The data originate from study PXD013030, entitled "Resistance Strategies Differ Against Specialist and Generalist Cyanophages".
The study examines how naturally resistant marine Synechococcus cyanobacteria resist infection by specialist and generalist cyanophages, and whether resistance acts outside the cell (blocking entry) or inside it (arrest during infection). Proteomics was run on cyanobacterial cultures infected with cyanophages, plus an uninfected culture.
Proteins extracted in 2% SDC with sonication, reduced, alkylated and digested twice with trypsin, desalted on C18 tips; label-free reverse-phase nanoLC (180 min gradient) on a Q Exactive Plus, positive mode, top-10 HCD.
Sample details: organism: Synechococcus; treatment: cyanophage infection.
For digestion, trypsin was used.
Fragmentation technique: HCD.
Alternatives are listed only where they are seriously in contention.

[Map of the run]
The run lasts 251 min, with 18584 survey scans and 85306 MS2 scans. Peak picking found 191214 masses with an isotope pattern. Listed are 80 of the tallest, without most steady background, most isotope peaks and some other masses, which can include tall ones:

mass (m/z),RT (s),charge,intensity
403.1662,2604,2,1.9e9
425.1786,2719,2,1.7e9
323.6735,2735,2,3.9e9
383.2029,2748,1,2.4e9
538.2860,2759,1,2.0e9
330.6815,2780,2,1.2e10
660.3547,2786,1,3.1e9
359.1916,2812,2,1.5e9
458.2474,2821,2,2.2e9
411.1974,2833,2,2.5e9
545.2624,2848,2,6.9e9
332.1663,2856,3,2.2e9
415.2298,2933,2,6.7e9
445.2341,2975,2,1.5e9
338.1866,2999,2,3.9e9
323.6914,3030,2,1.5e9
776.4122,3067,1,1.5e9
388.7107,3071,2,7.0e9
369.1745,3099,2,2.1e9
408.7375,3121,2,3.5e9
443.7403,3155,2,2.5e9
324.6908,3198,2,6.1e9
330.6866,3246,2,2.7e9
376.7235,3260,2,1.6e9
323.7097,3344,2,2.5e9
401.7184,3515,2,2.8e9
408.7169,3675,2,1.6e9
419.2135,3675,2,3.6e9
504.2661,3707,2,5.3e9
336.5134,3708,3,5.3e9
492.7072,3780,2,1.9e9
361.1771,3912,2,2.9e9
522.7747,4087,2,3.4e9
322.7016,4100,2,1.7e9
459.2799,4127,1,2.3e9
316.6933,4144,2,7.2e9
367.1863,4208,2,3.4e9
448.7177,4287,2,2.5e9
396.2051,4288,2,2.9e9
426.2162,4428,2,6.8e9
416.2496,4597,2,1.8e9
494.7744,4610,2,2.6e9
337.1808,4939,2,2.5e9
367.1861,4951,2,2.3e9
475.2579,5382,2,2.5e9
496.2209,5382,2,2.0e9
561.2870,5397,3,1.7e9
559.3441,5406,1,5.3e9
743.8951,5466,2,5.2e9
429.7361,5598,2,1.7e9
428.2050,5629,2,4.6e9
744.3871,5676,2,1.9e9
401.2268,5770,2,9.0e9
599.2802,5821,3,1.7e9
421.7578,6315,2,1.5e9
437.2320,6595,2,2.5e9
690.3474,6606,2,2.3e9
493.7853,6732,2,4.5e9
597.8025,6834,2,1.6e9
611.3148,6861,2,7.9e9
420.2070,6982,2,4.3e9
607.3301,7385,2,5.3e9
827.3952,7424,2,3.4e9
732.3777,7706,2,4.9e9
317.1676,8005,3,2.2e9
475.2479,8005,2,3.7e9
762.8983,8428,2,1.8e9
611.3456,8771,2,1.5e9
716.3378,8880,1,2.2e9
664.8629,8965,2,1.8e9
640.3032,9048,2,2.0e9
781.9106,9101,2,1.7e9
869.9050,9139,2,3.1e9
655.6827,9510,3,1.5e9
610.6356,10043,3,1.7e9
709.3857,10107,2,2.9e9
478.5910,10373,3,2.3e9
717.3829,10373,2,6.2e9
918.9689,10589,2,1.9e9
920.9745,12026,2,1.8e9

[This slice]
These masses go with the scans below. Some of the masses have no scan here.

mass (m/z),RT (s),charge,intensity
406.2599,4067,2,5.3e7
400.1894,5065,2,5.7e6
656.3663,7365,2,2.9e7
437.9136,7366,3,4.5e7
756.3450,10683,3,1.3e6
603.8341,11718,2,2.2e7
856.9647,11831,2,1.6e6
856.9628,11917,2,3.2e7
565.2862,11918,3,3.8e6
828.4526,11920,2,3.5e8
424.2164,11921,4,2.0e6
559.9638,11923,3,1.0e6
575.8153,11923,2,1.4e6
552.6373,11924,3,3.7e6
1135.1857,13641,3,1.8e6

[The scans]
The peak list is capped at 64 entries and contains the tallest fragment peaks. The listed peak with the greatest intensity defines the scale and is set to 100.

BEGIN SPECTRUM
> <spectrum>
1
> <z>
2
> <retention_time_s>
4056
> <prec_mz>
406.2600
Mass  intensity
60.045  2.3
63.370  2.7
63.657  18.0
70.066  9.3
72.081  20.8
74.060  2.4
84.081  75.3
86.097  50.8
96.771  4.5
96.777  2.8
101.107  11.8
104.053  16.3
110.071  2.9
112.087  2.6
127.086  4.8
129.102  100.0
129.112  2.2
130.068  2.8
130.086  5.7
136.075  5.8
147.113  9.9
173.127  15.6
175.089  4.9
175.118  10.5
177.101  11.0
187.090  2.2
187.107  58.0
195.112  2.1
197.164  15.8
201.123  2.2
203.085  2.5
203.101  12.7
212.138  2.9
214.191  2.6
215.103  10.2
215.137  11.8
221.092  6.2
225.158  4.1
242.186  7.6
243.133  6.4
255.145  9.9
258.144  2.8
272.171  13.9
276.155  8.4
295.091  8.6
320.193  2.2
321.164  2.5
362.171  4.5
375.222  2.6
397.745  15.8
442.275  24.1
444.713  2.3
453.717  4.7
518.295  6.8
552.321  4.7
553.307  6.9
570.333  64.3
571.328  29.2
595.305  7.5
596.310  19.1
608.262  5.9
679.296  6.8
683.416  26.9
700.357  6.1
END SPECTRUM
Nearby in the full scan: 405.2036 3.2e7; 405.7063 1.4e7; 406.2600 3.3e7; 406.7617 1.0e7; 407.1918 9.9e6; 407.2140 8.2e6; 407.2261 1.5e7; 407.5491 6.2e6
Fragment ions:
| m/z | ion |
|---|---|
| 175.118 | y1 +R |
| 272.171 | y2 +P |
| 442.275 | y4 +GL |
| 570.333 | y5 +Q |
| 683.416 | y6 +I |
| 242.186 | b2 +KI |
| 255.145 | y2-17 |
| 553.307 | y5-17 |
| 225.158 | b2-17 |
| 101.107 | a1 |
| 214.191 | a2 |
| 397.745 | prec-17(2+) |
| 70.066 | P immonium |
| 84.081 | K-17 immonium |
| 86.097 | L/I immonium |
| 112.087 | R-17 immonium |
| 129.112 | R immonium |
Interpretation: KIQGLPR (prob. 0.99)

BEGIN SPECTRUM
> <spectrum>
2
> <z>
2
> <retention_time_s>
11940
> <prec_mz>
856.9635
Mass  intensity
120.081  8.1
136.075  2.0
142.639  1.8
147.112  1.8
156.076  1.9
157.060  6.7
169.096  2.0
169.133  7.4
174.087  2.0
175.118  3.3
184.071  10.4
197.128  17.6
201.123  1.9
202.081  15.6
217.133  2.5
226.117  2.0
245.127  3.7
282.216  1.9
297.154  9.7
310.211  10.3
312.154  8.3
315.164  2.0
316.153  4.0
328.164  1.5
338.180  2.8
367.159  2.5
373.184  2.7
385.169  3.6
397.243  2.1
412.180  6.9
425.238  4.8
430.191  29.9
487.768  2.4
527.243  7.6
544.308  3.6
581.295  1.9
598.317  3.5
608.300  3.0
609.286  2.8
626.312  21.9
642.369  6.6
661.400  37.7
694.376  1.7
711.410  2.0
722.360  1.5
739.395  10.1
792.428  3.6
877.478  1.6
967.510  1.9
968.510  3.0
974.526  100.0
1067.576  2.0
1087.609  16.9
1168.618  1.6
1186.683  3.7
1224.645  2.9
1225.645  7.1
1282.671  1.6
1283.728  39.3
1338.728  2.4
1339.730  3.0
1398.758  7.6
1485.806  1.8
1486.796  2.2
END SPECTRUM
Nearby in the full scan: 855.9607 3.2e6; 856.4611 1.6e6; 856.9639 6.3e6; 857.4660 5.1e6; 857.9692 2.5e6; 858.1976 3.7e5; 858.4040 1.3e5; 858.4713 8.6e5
Fragment ions:
| m/z | ion |
|---|---|
| 175.118 | y1 +R |
| 338.180 | y2 +Y |
| 661.400 | y5 +PLI |
| 877.478 | y7 +TD |
| 974.526 | y8 +P |
| 487.768 | y8(2+) |
| 1087.609 | y9 +I |
| 544.308 | y9(2+) |
| 1186.683 | y10 +V |
| 1283.728 | y11 +P |
| 642.369 | y11(2+) |
| 1398.758 | y12 +D |
| 202.081 | b2 +[Carbamidomethyl]-GS |
| 315.164 | b3 +L |
| 430.191 | b4 +D |
| 527.243 | b5 +P |
| 626.312 | b6 +V |
| 739.395 | b7 +I |
| 184.071 | b2-18 |
| 297.154 | b3-18 |
| 412.180 | b4-18 |
| 608.300 | b6-18 |
| 174.087 | a2 |
| 598.317 | a6 |
| 169.133 | internal PV-28 |
| 197.128 | internal PV |
| 201.123 | internal SL |
| 310.211 | internal PVI |
| 312.154 | internal DPV |
| 425.238 | internal LDPV |
| 136.075 | Y immonium |
Interpretation: [Carbamidomethyl]-GSLDPVIPTDPLIYR (prob. 0.65); else something else (prob. 0.35)

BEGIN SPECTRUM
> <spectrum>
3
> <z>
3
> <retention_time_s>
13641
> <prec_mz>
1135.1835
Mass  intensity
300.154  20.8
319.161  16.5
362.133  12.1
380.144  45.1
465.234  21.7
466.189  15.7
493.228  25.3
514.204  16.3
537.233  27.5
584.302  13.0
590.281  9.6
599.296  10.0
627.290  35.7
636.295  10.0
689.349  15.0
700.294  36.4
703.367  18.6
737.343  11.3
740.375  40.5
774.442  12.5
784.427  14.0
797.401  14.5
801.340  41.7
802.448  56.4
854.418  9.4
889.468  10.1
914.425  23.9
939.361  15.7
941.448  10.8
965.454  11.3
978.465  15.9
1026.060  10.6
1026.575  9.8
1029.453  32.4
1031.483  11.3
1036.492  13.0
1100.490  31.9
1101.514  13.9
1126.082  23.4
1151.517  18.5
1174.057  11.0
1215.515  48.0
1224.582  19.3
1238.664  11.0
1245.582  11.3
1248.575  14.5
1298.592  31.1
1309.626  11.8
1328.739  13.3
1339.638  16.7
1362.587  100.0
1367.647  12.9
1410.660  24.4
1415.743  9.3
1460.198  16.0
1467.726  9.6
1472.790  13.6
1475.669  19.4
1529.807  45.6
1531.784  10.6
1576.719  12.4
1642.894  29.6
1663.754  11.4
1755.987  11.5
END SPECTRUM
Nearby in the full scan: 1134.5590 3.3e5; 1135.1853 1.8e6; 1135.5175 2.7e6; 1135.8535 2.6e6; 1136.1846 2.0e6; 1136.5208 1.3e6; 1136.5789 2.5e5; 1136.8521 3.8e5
Fragment ions: none made
Interpretation: not identified

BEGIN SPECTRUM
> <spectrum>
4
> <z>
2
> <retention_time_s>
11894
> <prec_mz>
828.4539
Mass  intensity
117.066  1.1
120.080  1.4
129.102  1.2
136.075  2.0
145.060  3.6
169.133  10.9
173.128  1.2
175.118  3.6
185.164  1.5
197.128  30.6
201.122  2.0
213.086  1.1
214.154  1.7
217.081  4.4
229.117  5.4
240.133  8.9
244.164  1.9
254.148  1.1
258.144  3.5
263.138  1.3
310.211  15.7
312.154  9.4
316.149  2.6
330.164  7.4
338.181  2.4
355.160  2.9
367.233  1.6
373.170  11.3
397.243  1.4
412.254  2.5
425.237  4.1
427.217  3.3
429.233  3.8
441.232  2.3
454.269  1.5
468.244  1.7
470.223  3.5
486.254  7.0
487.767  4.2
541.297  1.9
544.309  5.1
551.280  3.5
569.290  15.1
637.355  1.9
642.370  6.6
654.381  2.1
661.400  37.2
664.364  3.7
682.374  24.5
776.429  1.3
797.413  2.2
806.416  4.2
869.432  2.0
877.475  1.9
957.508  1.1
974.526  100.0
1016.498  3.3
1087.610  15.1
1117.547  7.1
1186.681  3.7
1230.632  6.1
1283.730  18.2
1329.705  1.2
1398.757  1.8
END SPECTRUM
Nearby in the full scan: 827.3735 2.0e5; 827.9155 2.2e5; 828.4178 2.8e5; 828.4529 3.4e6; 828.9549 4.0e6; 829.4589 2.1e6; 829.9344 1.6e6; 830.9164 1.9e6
Fragment ions:
| m/z | ion |
|---|---|
| 175.118 | y1 +R |
| 338.181 | y2 +Y |
| 661.400 | y5 +PLI |
| 776.429 | y6 +D |
| 877.475 | y7 +T |
| 974.526 | y8 +P |
| 487.767 | y8(2+) |
| 1087.610 | y9 +I |
| 544.309 | y9(2+) |
| 1186.681 | y10 +V |
| 1283.730 | y11 +P |
| 642.370 | y11(2+) |
| 1398.757 | y12 +D |
| 145.060 | b2 +GS |
| 258.144 | b3 +L |
| 373.170 | b4 +D |
| 470.223 | b5 +P |
| 569.290 | b6 +V |
| 682.374 | b7 +I |
| 957.508 | y8-17 |
| 240.133 | b3-18 |
| 355.160 | b4-18 |
| 551.280 | b6-18 |
| 664.364 | b7-18 |
| 117.066 | a2 |
| 541.297 | a6 |
| 654.381 | a7 |
| 169.133 | internal PV-28 |
| 173.128 | internal SL-28 |
| 197.128 | internal PV |
| 201.122 | internal SL |
| 213.086 | internal DP |
| 217.081 | internal TD |
| 229.117 | internal LD |
| 310.211 | internal PVI |
| 312.154 | internal DPV |
| 316.149 | internal SLD |
| 425.237 | internal LDPV |
| 427.217 | internal IPTD |
| 637.355 | internal PTDPLI |
| 136.075 | Y immonium |
Interpretation: GSLDPVIPTDPLIYR (prob. 0.99)

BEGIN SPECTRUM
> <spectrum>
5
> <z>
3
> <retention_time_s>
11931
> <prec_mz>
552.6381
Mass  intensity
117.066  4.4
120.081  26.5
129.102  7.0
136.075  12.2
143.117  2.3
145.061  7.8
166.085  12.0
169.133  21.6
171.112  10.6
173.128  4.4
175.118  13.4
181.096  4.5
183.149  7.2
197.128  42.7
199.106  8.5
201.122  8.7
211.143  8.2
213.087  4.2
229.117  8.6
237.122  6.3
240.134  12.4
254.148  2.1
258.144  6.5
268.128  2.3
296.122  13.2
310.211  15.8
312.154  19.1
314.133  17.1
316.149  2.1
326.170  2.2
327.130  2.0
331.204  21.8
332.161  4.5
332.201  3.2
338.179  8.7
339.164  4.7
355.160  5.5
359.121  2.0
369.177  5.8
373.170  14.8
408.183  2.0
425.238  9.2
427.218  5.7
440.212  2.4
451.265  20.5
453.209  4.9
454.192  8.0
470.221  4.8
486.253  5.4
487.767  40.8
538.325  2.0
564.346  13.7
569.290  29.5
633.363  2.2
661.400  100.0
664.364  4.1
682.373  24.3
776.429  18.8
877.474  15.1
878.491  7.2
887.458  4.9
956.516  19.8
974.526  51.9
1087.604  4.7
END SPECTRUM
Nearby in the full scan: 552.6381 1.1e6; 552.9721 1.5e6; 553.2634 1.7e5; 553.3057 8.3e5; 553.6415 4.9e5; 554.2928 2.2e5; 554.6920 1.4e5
Same neutral mass as scan 4, in a different charge state. Shared peaks include scan 4's y1, y2, y5, y6, y7, y8, y8(2+) and y9.
Fragment ions:
| m/z | ion |
|---|---|
| 175.118 | y1 +R |
| 338.179 | y2 +Y |
| 451.265 | y3 +I |
| 564.346 | y4 +L |
| 661.400 | y5 +P |
| 331.204 | y5(2+) |
| 776.429 | y6 +D |
| 877.474 | y7 +T |
| 974.526 | y8 +P |
| 487.767 | y8(2+) |
| 1087.604 | y9 +I |
| 145.061 | b2 +GS |
| 258.144 | b3 +L |
| 373.170 | b4 +D |
| 470.221 | b5 +P |
| 569.290 | b6 +V |
| 682.373 | b7 +I |
| 956.516 | y8-18 |
| 633.363 | y11-18(2+) |
| 240.134 | b3-18 |
| 355.160 | b4-18 |
| 664.364 | b7-18 |
| 117.066 | a2 |
| 169.133 | internal PV-28 |
| 171.112 | internal PT-28 |
| 173.128 | internal SL-28 |
| 181.096 | internal PT-18 |
| 183.149 | internal IP-28 |
| 197.128 | internal PV |
| 199.106 | internal PT |
| 201.122 | internal SL |
| 211.143 | internal IP |
| 213.087 | internal DP |
| 229.117 | internal LD |
| 296.122 | internal PTD-18 |
| 310.211 | internal PVI |
| 312.154 | internal DPV |
| 314.133 | internal PTD |
| 316.149 | internal SLD |
| 326.170 | internal LDP |
| 425.238 | internal LDPV |
| 427.218 | internal IPTD |
| 136.075 | Y immonium |
Interpretation: GSLDPVIPTDPLIYR (prob. 0.99)

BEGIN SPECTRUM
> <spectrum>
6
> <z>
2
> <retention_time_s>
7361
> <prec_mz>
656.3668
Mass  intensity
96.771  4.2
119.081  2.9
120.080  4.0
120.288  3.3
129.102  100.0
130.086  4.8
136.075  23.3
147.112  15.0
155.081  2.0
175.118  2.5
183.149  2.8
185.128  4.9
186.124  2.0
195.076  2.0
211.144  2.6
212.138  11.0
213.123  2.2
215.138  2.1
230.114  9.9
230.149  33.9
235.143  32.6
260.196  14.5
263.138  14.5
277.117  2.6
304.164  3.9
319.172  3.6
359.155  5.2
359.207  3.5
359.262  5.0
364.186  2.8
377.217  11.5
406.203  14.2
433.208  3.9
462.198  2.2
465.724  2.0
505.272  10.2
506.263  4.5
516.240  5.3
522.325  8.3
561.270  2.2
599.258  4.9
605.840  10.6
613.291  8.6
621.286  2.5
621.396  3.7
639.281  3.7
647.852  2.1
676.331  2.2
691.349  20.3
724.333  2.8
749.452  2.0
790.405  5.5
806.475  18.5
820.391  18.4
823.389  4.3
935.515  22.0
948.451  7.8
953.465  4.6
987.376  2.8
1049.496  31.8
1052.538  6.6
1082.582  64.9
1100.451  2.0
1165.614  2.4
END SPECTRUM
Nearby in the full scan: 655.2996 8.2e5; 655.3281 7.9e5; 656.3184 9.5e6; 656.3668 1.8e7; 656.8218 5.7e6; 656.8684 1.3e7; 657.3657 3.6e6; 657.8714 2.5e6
Fragment ions:
| m/z | ion |
|---|---|
| 147.112 | y1 +K |
| 260.196 | y2 +L |
| 359.262 | y3 +V |
| 522.325 | y4 +Y |
| 621.396 | y5 +V |
| 749.452 | y6 +Q |
| 806.475 | y7 +G |
| 935.515 | y8 +E |
| 1082.582 | y9 +F |
| 605.840 | y10(2+) +K |
| 230.149 | b2 +TK |
| 377.217 | b3 +F |
| 506.263 | b4 +E |
| 790.405 | b7 +GQV |
| 953.465 | b8 +Y |
| 1052.538 | b9 +V |
| 1165.614 | b10 +L |
| 129.102 | y1-18 |
| 130.086 | y1-17 |
| 212.138 | b2-18 |
| 213.123 | b2-17 |
| 359.207 | b3-18 |
| 647.852 | prec-17(2+) |
| 235.143 | internal VY-28 |
| 263.138 | internal VY |
| 277.117 | internal FE |
| 462.198 | internal FEGQ |
| 120.080 | F immonium |
| 136.075 | Y immonium |
Interpretation: TKFEGQVYVLK (prob. 0.99)

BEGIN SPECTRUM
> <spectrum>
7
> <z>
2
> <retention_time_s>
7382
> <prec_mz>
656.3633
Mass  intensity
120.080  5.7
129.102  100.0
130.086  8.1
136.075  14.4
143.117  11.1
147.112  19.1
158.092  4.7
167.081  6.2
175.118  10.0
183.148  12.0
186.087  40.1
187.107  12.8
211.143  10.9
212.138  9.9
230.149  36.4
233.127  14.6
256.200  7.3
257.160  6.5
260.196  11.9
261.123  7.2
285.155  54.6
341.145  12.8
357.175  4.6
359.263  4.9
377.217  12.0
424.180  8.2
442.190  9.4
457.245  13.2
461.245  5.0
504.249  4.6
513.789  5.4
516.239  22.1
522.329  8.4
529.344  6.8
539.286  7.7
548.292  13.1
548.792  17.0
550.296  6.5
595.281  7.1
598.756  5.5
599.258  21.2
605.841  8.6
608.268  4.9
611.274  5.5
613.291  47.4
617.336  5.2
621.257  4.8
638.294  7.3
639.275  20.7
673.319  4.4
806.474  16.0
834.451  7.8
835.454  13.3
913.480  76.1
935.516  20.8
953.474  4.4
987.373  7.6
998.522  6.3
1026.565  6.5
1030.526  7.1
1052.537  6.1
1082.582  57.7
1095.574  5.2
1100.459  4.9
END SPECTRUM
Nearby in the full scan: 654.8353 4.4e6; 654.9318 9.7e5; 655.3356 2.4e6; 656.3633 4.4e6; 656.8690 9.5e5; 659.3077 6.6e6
The same precursor as scan 6 and at about the same time. The peaks in common include scan 6's y1, y2, y3, y4, y7, y8, y9 and y10(2+).
Fragment ions:
| m/z | ion |
|---|---|
| 147.112 | y1 +K |
| 260.196 | y2 +L |
| 359.263 | y3 +V |
| 522.329 | y4 +Y |
| 806.474 | y7 +GQV |
| 935.516 | y8 +E |
| 1082.582 | y9 +F |
| 605.841 | y10(2+) +K |
| 230.149 | b2 +TK |
| 377.217 | b3 +F |
| 953.474 | b8 |
| 1052.537 | b9 +V |
| 129.102 | y1-18 |
| 130.086 | y1-17 |
| 212.138 | b2-18 |
| 285.155 | internal GQV |
| 120.080 | F immonium |
| 136.075 | Y immonium |
Interpretation: TKFEGQVYVLK (prob. 0.90)

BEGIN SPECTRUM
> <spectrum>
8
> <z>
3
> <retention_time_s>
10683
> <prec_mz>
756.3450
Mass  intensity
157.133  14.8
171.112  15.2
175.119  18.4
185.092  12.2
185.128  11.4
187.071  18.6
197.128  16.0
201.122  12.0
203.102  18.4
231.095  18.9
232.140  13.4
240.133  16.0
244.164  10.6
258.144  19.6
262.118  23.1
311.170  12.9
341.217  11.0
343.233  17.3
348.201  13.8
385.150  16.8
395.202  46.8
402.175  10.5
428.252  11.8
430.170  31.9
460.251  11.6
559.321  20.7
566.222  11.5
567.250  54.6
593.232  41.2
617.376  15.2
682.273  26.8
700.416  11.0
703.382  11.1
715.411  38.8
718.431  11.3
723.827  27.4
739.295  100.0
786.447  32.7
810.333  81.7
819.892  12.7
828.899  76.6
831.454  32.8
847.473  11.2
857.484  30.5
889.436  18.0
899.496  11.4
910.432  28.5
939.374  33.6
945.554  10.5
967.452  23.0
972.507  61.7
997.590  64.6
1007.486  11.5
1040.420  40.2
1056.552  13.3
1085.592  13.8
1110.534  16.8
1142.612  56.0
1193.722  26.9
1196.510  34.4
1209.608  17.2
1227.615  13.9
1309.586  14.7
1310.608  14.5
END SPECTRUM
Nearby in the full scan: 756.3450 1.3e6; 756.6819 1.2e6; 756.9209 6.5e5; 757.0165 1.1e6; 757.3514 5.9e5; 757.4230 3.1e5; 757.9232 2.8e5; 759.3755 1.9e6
Fragment ions:
| m/z | ion |
|---|---|
| 175.119 | y1 +R |
| 232.140 | y2 +G |
| 395.202 | y3 +Y |
| 567.250 | y5 +GD |
| 682.273 | y6 +D |
| 739.295 | y7 +G |
| 810.333 | y8 +A |
| 939.374 | y9 +E |
| 1040.420 | y10 +T |
| 1196.510 | y12 +GV |
| 1309.586 | y13 +L |
| 723.827 | y14(2+) +H |
| 828.899 | y16(2+) +PL |
| 910.432 | y17(2+) +Y |
| 967.452 | y18(2+) +N |
| 187.071 | b2 +EG |
| 1227.615 | b11 |
| 819.892 | y16-18(2+) |
| 430.170 | b4-18 |
| 593.232 | b5-18 |
| 1110.534 | b10-18 |
| 1209.608 | b11-18 |
| 171.112 | internal LG |
| 201.122 | internal VT |
| 203.102 | internal TE-28 |
| 231.095 | internal TE |
| 240.133 | internal GVT-18 |
| 258.144 | internal GVT |
| 262.118 | internal FN |
| 348.201 | internal PLH |
| 617.376 | internal PLHLGV |
Interpretation: EGFNYPLHLGVTEAGDGDYGR (prob. 0.90)

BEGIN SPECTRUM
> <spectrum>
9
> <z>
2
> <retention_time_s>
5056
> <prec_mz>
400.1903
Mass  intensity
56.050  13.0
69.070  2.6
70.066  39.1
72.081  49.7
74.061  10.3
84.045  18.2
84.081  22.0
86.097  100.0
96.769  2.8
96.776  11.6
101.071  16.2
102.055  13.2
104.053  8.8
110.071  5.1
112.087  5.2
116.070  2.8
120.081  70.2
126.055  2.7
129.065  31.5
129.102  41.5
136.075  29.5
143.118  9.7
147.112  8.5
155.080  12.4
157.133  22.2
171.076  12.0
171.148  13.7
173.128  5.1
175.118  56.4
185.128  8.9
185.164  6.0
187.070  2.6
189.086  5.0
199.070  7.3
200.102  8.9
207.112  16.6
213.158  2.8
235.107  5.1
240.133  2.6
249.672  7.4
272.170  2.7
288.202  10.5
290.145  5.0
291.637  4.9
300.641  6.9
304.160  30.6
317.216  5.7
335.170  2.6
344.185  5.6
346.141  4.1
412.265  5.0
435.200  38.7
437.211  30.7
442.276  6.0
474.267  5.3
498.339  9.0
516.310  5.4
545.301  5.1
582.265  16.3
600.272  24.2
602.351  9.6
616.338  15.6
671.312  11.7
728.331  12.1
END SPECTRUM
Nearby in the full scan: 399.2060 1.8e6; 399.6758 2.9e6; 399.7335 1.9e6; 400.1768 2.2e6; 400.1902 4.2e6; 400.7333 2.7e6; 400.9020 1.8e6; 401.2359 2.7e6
Fragment ions:
| m/z | ion |
|---|---|
| 175.118 | y1 +R |
| 290.145 | y2 +D |
| 437.211 | y3 +F |
| 600.272 | y4 +Y |
| 300.641 | y4(2+) |
| 671.312 | y5 +A |
| 728.331 | y6 +G |
| 129.065 | b2 +AG |
| 200.102 | b3 +A |
| 582.265 | y4-18 |
| 291.637 | y4-18(2+) |
| 101.071 | a2 |
| 112.087 | R-17 immonium |
| 120.081 | F immonium |
| 136.075 | Y immonium |
Interpretation: AGAYFDR (prob. 0.99)

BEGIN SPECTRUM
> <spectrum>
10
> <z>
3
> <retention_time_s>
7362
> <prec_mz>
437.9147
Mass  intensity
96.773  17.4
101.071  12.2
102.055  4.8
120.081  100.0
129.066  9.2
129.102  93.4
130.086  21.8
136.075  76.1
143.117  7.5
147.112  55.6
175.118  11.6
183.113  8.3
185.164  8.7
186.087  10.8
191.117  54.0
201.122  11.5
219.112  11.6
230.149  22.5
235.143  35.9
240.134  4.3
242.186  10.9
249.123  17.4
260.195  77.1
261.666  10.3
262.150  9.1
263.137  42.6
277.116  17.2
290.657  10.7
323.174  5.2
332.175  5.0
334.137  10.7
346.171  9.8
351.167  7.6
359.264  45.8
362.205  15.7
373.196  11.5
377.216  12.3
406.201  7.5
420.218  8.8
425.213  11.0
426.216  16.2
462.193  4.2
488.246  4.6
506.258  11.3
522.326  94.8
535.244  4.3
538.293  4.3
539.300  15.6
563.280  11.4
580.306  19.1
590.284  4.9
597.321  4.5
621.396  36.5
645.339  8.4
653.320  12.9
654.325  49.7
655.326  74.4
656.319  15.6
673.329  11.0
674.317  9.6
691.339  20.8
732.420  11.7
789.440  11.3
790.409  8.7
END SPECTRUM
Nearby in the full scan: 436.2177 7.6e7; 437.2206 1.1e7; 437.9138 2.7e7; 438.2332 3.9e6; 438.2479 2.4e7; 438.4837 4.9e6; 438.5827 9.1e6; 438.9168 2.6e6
Same neutral mass as scan 6, at another charge and at about the same time. The peaks in common include that scan's b3, b4, b7, y1, y2, y3, y4 and y5.
Fragment ions:
| m/z | ion |
|---|---|
| 147.112 | y1 +K |
| 260.195 | y2 +L |
| 359.264 | y3 +V |
| 522.326 | y4 +Y |
| 261.666 | y4(2+) |
| 621.396 | y5 +V |
| 230.149 | b2 +TK |
| 377.216 | b3 +F |
| 506.258 | b4 +E |
| 563.280 | b5 +G |
| 691.339 | b6 +Q |
| 346.171 | b6(2+) |
| 790.409 | b7 +V |
| 129.102 | y1-18 |
| 130.086 | y1-17 |
| 242.186 | y2-18 |
| 732.420 | y6-17 |
| 789.440 | y7-17 |
| 488.246 | b4-18 |
| 673.329 | b6-18 |
| 674.317 | b6-17 |
| 186.087 | internal GQ |
| 235.143 | internal VY-28 |
| 249.123 | internal FE-28 |
| 263.137 | internal VY |
| 277.116 | internal FE |
| 334.137 | internal FEG |
| 362.205 | internal VYV |
| 462.193 | internal FEGQ |
| 101.071 | Q immonium |
| 102.055 | E immonium |
| 120.081 | F immonium |
| 136.075 | Y immonium |
Interpretation: TKFEGQVYVLK (prob. 0.99)

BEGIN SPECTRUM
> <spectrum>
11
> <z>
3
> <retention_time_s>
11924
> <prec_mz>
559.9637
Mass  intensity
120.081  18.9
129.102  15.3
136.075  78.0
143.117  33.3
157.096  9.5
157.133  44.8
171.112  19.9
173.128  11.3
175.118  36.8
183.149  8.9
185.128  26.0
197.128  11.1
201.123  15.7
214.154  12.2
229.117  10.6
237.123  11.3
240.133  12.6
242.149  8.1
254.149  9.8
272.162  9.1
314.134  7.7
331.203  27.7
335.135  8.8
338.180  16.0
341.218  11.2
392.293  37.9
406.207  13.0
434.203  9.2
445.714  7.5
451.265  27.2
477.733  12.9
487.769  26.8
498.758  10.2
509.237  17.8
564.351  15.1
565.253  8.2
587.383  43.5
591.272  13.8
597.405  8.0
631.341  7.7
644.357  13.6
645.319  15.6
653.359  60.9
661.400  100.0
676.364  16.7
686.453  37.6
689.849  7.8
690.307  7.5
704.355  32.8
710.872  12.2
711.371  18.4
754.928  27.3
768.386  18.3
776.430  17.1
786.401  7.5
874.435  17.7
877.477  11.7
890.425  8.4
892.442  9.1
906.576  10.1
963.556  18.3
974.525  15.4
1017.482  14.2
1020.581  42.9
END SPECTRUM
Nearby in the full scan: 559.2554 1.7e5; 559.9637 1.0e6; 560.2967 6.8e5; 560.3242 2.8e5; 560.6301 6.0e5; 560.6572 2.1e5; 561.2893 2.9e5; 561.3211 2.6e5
Against scan 4, the neutral mass is about 21.98 Da heavier. Shared peaks include scan 4's y1, y2, y5, y6, y7, y8 and y8(2+). Shifted by that mass: that scan's b6 to 591.272, b7 to 704.355.
Fragment ions:
| m/z | ion |
|---|---|
| 175.118 | y1 +R |
| 338.180 | y2 +Y |
| 451.265 | y3 +I |
| 564.351 | y4 +L |
| 661.400 | y5 +P |
| 331.203 | y5(2+) |
| 776.430 | y6 +D |
| 877.477 | y7 +T |
| 974.525 | y8 +P |
| 487.769 | y8(2+) |
| 710.872 | y12(2+) |
| 591.272 | b6 |
| 704.355 | b7 +I |
| 1017.482 | b10 +PTD |
| 240.133 | b3-18 |
| 676.364 | a7 |
| 314.134 | internal PTD |
| 136.075 | Y immonium |
| 711.371 | y12(2+) M+1 |
Interpretation: GSLDPVIPTDPLIYR + a sodium ion in place of a proton (+21.982 Da) (site open) (prob. 0.90)

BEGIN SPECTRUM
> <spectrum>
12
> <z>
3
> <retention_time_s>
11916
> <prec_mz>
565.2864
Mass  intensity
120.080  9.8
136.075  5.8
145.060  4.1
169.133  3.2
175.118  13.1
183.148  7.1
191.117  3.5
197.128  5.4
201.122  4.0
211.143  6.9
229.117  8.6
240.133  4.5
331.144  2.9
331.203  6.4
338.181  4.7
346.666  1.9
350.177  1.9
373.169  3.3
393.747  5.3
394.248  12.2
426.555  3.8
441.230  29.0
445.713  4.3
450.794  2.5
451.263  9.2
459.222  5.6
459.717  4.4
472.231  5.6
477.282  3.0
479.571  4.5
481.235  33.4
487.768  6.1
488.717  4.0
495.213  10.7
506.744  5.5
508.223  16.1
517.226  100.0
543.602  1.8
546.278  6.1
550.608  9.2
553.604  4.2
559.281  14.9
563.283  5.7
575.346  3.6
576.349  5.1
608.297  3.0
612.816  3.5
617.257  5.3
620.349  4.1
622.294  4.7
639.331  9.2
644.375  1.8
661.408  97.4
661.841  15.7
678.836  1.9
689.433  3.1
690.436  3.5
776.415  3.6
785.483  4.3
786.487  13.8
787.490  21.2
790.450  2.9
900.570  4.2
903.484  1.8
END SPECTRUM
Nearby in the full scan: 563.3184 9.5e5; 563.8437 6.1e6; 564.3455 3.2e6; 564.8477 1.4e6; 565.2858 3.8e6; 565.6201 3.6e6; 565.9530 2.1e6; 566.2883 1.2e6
Against scan 4, the neutral mass is about 37.94 Da heavier. The peaks in common include scan 4's b2, b4, y1, y2 and y5. Moved by the same mass, divided by the ion's charge: that scan's y8(2+) to 506.744, y9(2+) to 563.283.
Fragment ions:
| m/z | ion |
|---|---|
| 175.118 | y1 +R |
| 338.181 | y2 +Y |
| 451.263 | y3 +I |
| 661.408 | y5 +PL |
| 331.203 | y5(2+) |
| 506.744 | y8(2+) +PTD[Cation:Ca] |
| 563.283 | y9(2+) +I |
| 612.816 | y10(2+) +V |
| 479.571 | y12(3+) +DP |
| 546.278 | y14(3+) +SL |
| 145.060 | b2 +GS |
| 373.169 | b4 +LD |
| 644.375 | y5-17 |
| 240.133 | b3-18 |
| 559.281 | prec-18(3+) |
| 136.075 | Y immonium |
Interpretation: GSLDPVIPTDPLIYR and a calcium ion in place of two protons (+37.947 Da), position not fixed by the fragments (prob. 0.90)

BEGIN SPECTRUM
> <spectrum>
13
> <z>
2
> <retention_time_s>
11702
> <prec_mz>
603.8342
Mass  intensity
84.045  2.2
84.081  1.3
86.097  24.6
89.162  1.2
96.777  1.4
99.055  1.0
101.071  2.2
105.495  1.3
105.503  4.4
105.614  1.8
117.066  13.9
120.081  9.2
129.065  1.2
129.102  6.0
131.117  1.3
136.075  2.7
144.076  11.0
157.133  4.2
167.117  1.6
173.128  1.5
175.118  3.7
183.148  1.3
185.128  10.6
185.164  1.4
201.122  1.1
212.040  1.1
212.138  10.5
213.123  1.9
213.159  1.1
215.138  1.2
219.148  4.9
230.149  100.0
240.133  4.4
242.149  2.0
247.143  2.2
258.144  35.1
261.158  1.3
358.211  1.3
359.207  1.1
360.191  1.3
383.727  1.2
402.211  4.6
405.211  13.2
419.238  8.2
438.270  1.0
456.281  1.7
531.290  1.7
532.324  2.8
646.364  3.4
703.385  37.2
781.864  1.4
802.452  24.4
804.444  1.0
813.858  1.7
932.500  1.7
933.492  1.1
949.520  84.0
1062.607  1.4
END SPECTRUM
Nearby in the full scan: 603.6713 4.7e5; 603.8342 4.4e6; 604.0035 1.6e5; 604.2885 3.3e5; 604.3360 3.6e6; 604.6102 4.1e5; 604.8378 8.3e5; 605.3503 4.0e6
Fragment ions:
| m/z | ion |
|---|---|
| 175.118 | y1 +R |
| 419.238 | y3 +PF |
| 532.324 | y4 +L |
| 646.364 | y5 +N |
| 703.385 | y6 +G |
| 802.452 | y7 +V |
| 949.520 | y8 +F |
| 1062.607 | y9 +I |
| 258.144 | b2 +[Carbamidomethyl]-SI |
| 405.211 | b3 +F |
| 402.211 | y3-17 |
| 932.500 | y8-17 |
| 240.133 | b2-18 |
| 117.066 | a1 |
| 230.149 | a2 |
| 219.148 | internal FV-28 |
| 247.143 | internal FV |
| 261.158 | internal IF |
| 358.211 | internal LPF |
| 86.097 | L/I immonium |
| 120.081 | F immonium |
Interpretation: [Carbamidomethyl]-SIFVGNLPFR (prob. 0.80); else something else (prob. 0.20)

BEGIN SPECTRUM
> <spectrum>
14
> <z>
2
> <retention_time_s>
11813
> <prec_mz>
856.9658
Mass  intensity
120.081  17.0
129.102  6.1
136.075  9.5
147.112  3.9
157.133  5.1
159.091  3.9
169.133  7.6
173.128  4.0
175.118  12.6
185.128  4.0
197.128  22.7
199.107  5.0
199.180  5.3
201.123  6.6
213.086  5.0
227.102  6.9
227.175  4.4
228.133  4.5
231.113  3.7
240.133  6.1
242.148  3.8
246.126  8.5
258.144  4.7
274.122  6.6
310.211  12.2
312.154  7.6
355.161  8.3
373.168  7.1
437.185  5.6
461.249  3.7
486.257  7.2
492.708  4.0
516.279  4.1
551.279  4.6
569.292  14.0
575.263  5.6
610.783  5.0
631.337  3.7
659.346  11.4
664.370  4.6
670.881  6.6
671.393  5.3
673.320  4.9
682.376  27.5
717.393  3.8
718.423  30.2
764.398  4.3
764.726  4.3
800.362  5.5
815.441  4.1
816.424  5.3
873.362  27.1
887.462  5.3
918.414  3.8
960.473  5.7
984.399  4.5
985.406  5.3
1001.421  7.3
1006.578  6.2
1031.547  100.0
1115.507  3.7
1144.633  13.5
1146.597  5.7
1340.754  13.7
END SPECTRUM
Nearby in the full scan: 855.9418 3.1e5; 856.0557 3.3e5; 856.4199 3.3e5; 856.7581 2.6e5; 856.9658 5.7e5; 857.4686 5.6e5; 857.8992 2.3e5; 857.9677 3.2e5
Fragment ions: none made
Interpretation: unassigned

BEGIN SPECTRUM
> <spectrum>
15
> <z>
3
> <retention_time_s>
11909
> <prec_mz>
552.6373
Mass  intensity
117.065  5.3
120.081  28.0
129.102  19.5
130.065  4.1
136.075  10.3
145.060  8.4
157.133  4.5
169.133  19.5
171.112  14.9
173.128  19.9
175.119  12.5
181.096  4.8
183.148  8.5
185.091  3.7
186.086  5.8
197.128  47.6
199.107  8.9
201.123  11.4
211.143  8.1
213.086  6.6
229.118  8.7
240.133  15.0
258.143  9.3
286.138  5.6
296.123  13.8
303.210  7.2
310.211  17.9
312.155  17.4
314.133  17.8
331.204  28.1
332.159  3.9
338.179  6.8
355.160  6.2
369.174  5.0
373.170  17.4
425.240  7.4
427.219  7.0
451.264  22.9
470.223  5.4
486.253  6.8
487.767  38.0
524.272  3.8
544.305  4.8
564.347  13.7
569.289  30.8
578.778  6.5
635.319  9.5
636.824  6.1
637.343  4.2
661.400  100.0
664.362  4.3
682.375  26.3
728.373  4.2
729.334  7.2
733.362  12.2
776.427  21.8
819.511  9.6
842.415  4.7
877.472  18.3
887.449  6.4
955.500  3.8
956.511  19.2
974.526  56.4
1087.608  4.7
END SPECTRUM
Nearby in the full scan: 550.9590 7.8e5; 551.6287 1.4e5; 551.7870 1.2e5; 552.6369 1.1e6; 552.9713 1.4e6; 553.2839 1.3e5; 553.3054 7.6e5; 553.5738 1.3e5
Same precursor as scan 5 and at about the same time. Recurring here: scan 5's y4, y5, y5(2+), y6, y7, y8, y8(2+) and y9.
Fragment ions:
| m/z | ion |
|---|---|
| 175.119 | y1 +R |
| 338.179 | y2 +Y |
| 451.264 | y3 +I |
| 564.347 | y4 +L |
| 661.400 | y5 +P |
| 331.204 | y5(2+) |
| 776.427 | y6 +D |
| 877.472 | y7 +T |
| 974.526 | y8 +P |
| 487.767 | y8(2+) |
| 1087.608 | y9 +I |
| 544.305 | y9(2+) |
| 145.060 | b2 +GS |
| 258.143 | b3 +L |
| 373.170 | b4 +D |
| 470.223 | b5 +P |
| 569.289 | b6 +V |
| 682.375 | b7 +I |
| 956.511 | y8-18 |
| 240.133 | b3-18 |
| 355.160 | b4-18 |
| 664.362 | b7-18 |
| 117.065 | a2 |
| 169.133 | internal PV-28 |
| 171.112 | internal PT-28 |
| 173.128 | internal SL-28 |
| 181.096 | internal PT-18 |
| 183.148 | internal IP-28 |
| 185.091 | internal DP-28 |
| 197.128 | internal PV |
| 199.107 | internal PT |
| 201.123 | internal SL |
| 211.143 | internal IP |
| 213.086 | internal DP |
| 229.118 | internal LD |
| 296.123 | internal PTD-18 |
| 310.211 | internal PVI |
| 312.155 | internal DPV |
| 314.133 | internal PTD |
| 425.240 | internal LDPV |
| 427.219 | internal IPTD |
| 524.272 | internal PTDPL |
| 136.075 | Y immonium |
Interpretation: GSLDPVIPTDPLIYR (prob. 0.99)

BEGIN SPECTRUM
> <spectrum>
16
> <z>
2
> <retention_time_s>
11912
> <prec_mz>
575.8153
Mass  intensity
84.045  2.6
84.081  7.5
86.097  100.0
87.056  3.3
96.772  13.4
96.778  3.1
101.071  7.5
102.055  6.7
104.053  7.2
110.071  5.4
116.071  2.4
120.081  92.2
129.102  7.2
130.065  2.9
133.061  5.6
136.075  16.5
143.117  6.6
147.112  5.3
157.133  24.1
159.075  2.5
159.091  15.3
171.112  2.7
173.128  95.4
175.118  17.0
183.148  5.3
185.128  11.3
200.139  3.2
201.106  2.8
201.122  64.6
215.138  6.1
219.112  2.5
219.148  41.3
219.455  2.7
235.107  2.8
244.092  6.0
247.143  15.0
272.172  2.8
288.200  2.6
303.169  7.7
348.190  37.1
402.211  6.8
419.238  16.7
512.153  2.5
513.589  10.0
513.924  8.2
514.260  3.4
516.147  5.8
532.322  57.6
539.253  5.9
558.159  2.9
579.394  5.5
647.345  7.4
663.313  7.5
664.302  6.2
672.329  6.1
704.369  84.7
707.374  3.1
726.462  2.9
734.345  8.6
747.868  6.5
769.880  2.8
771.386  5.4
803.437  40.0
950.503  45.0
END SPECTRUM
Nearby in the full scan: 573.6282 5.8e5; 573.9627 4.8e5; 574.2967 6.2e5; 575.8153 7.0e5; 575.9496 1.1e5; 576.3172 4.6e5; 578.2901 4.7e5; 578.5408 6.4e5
Fragment ions:
| m/z | ion |
|---|---|
| 175.118 | y1 +R |
| 419.238 | y3 +PF |
| 532.322 | y4 +L |
| 647.345 | y5 +N[Deamidated] |
| 704.369 | y6 +G |
| 803.437 | y7 +V |
| 950.503 | y8 +F |
| 201.122 | b2 +SI |
| 348.190 | b3 +F |
| 402.211 | y3-17 |
| 173.128 | a2 |
| 219.148 | internal FV-28 |
| 247.143 | internal FV |
| 86.097 | L/I immonium |
| 120.081 | F immonium |
Interpretation: SIFVGN[Deamidated]LPFR (prob. 0.99)

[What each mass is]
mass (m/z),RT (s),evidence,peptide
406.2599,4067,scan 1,KIQGLPR
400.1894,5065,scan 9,AGAYFDR
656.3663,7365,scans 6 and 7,TKFEGQVYVLK
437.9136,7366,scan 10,TKFEGQVYVLK
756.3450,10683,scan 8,EGFNYPLHLGVTEAGDGDYGR
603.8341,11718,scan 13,[Carbamidomethyl]-SIFVGNLPFR (uncertain)
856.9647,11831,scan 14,unknown
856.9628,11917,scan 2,[Carbamidomethyl]-GSLDPVIPTDPLIYR (uncertain)
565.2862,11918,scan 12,"GSLDPVIPTDPLIYR, carrying a calcium ion in place of two protons (+37.947 Da) at an undetermined site"
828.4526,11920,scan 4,GSLDPVIPTDPLIYR
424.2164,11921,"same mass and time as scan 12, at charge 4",GSLDPVIPTDPLIYR with a calcium ion in place of two protons (+37.947 Da) (unlocalised)
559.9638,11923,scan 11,GSLDPVIPTDPLIYR with a sodium ion in place of a proton (+21.982 Da) (unlocalised)
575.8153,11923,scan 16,SIFVGN[Deamidated]LPFR
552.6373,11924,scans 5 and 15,GSLDPVIPTDPLIYR
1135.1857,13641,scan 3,unknown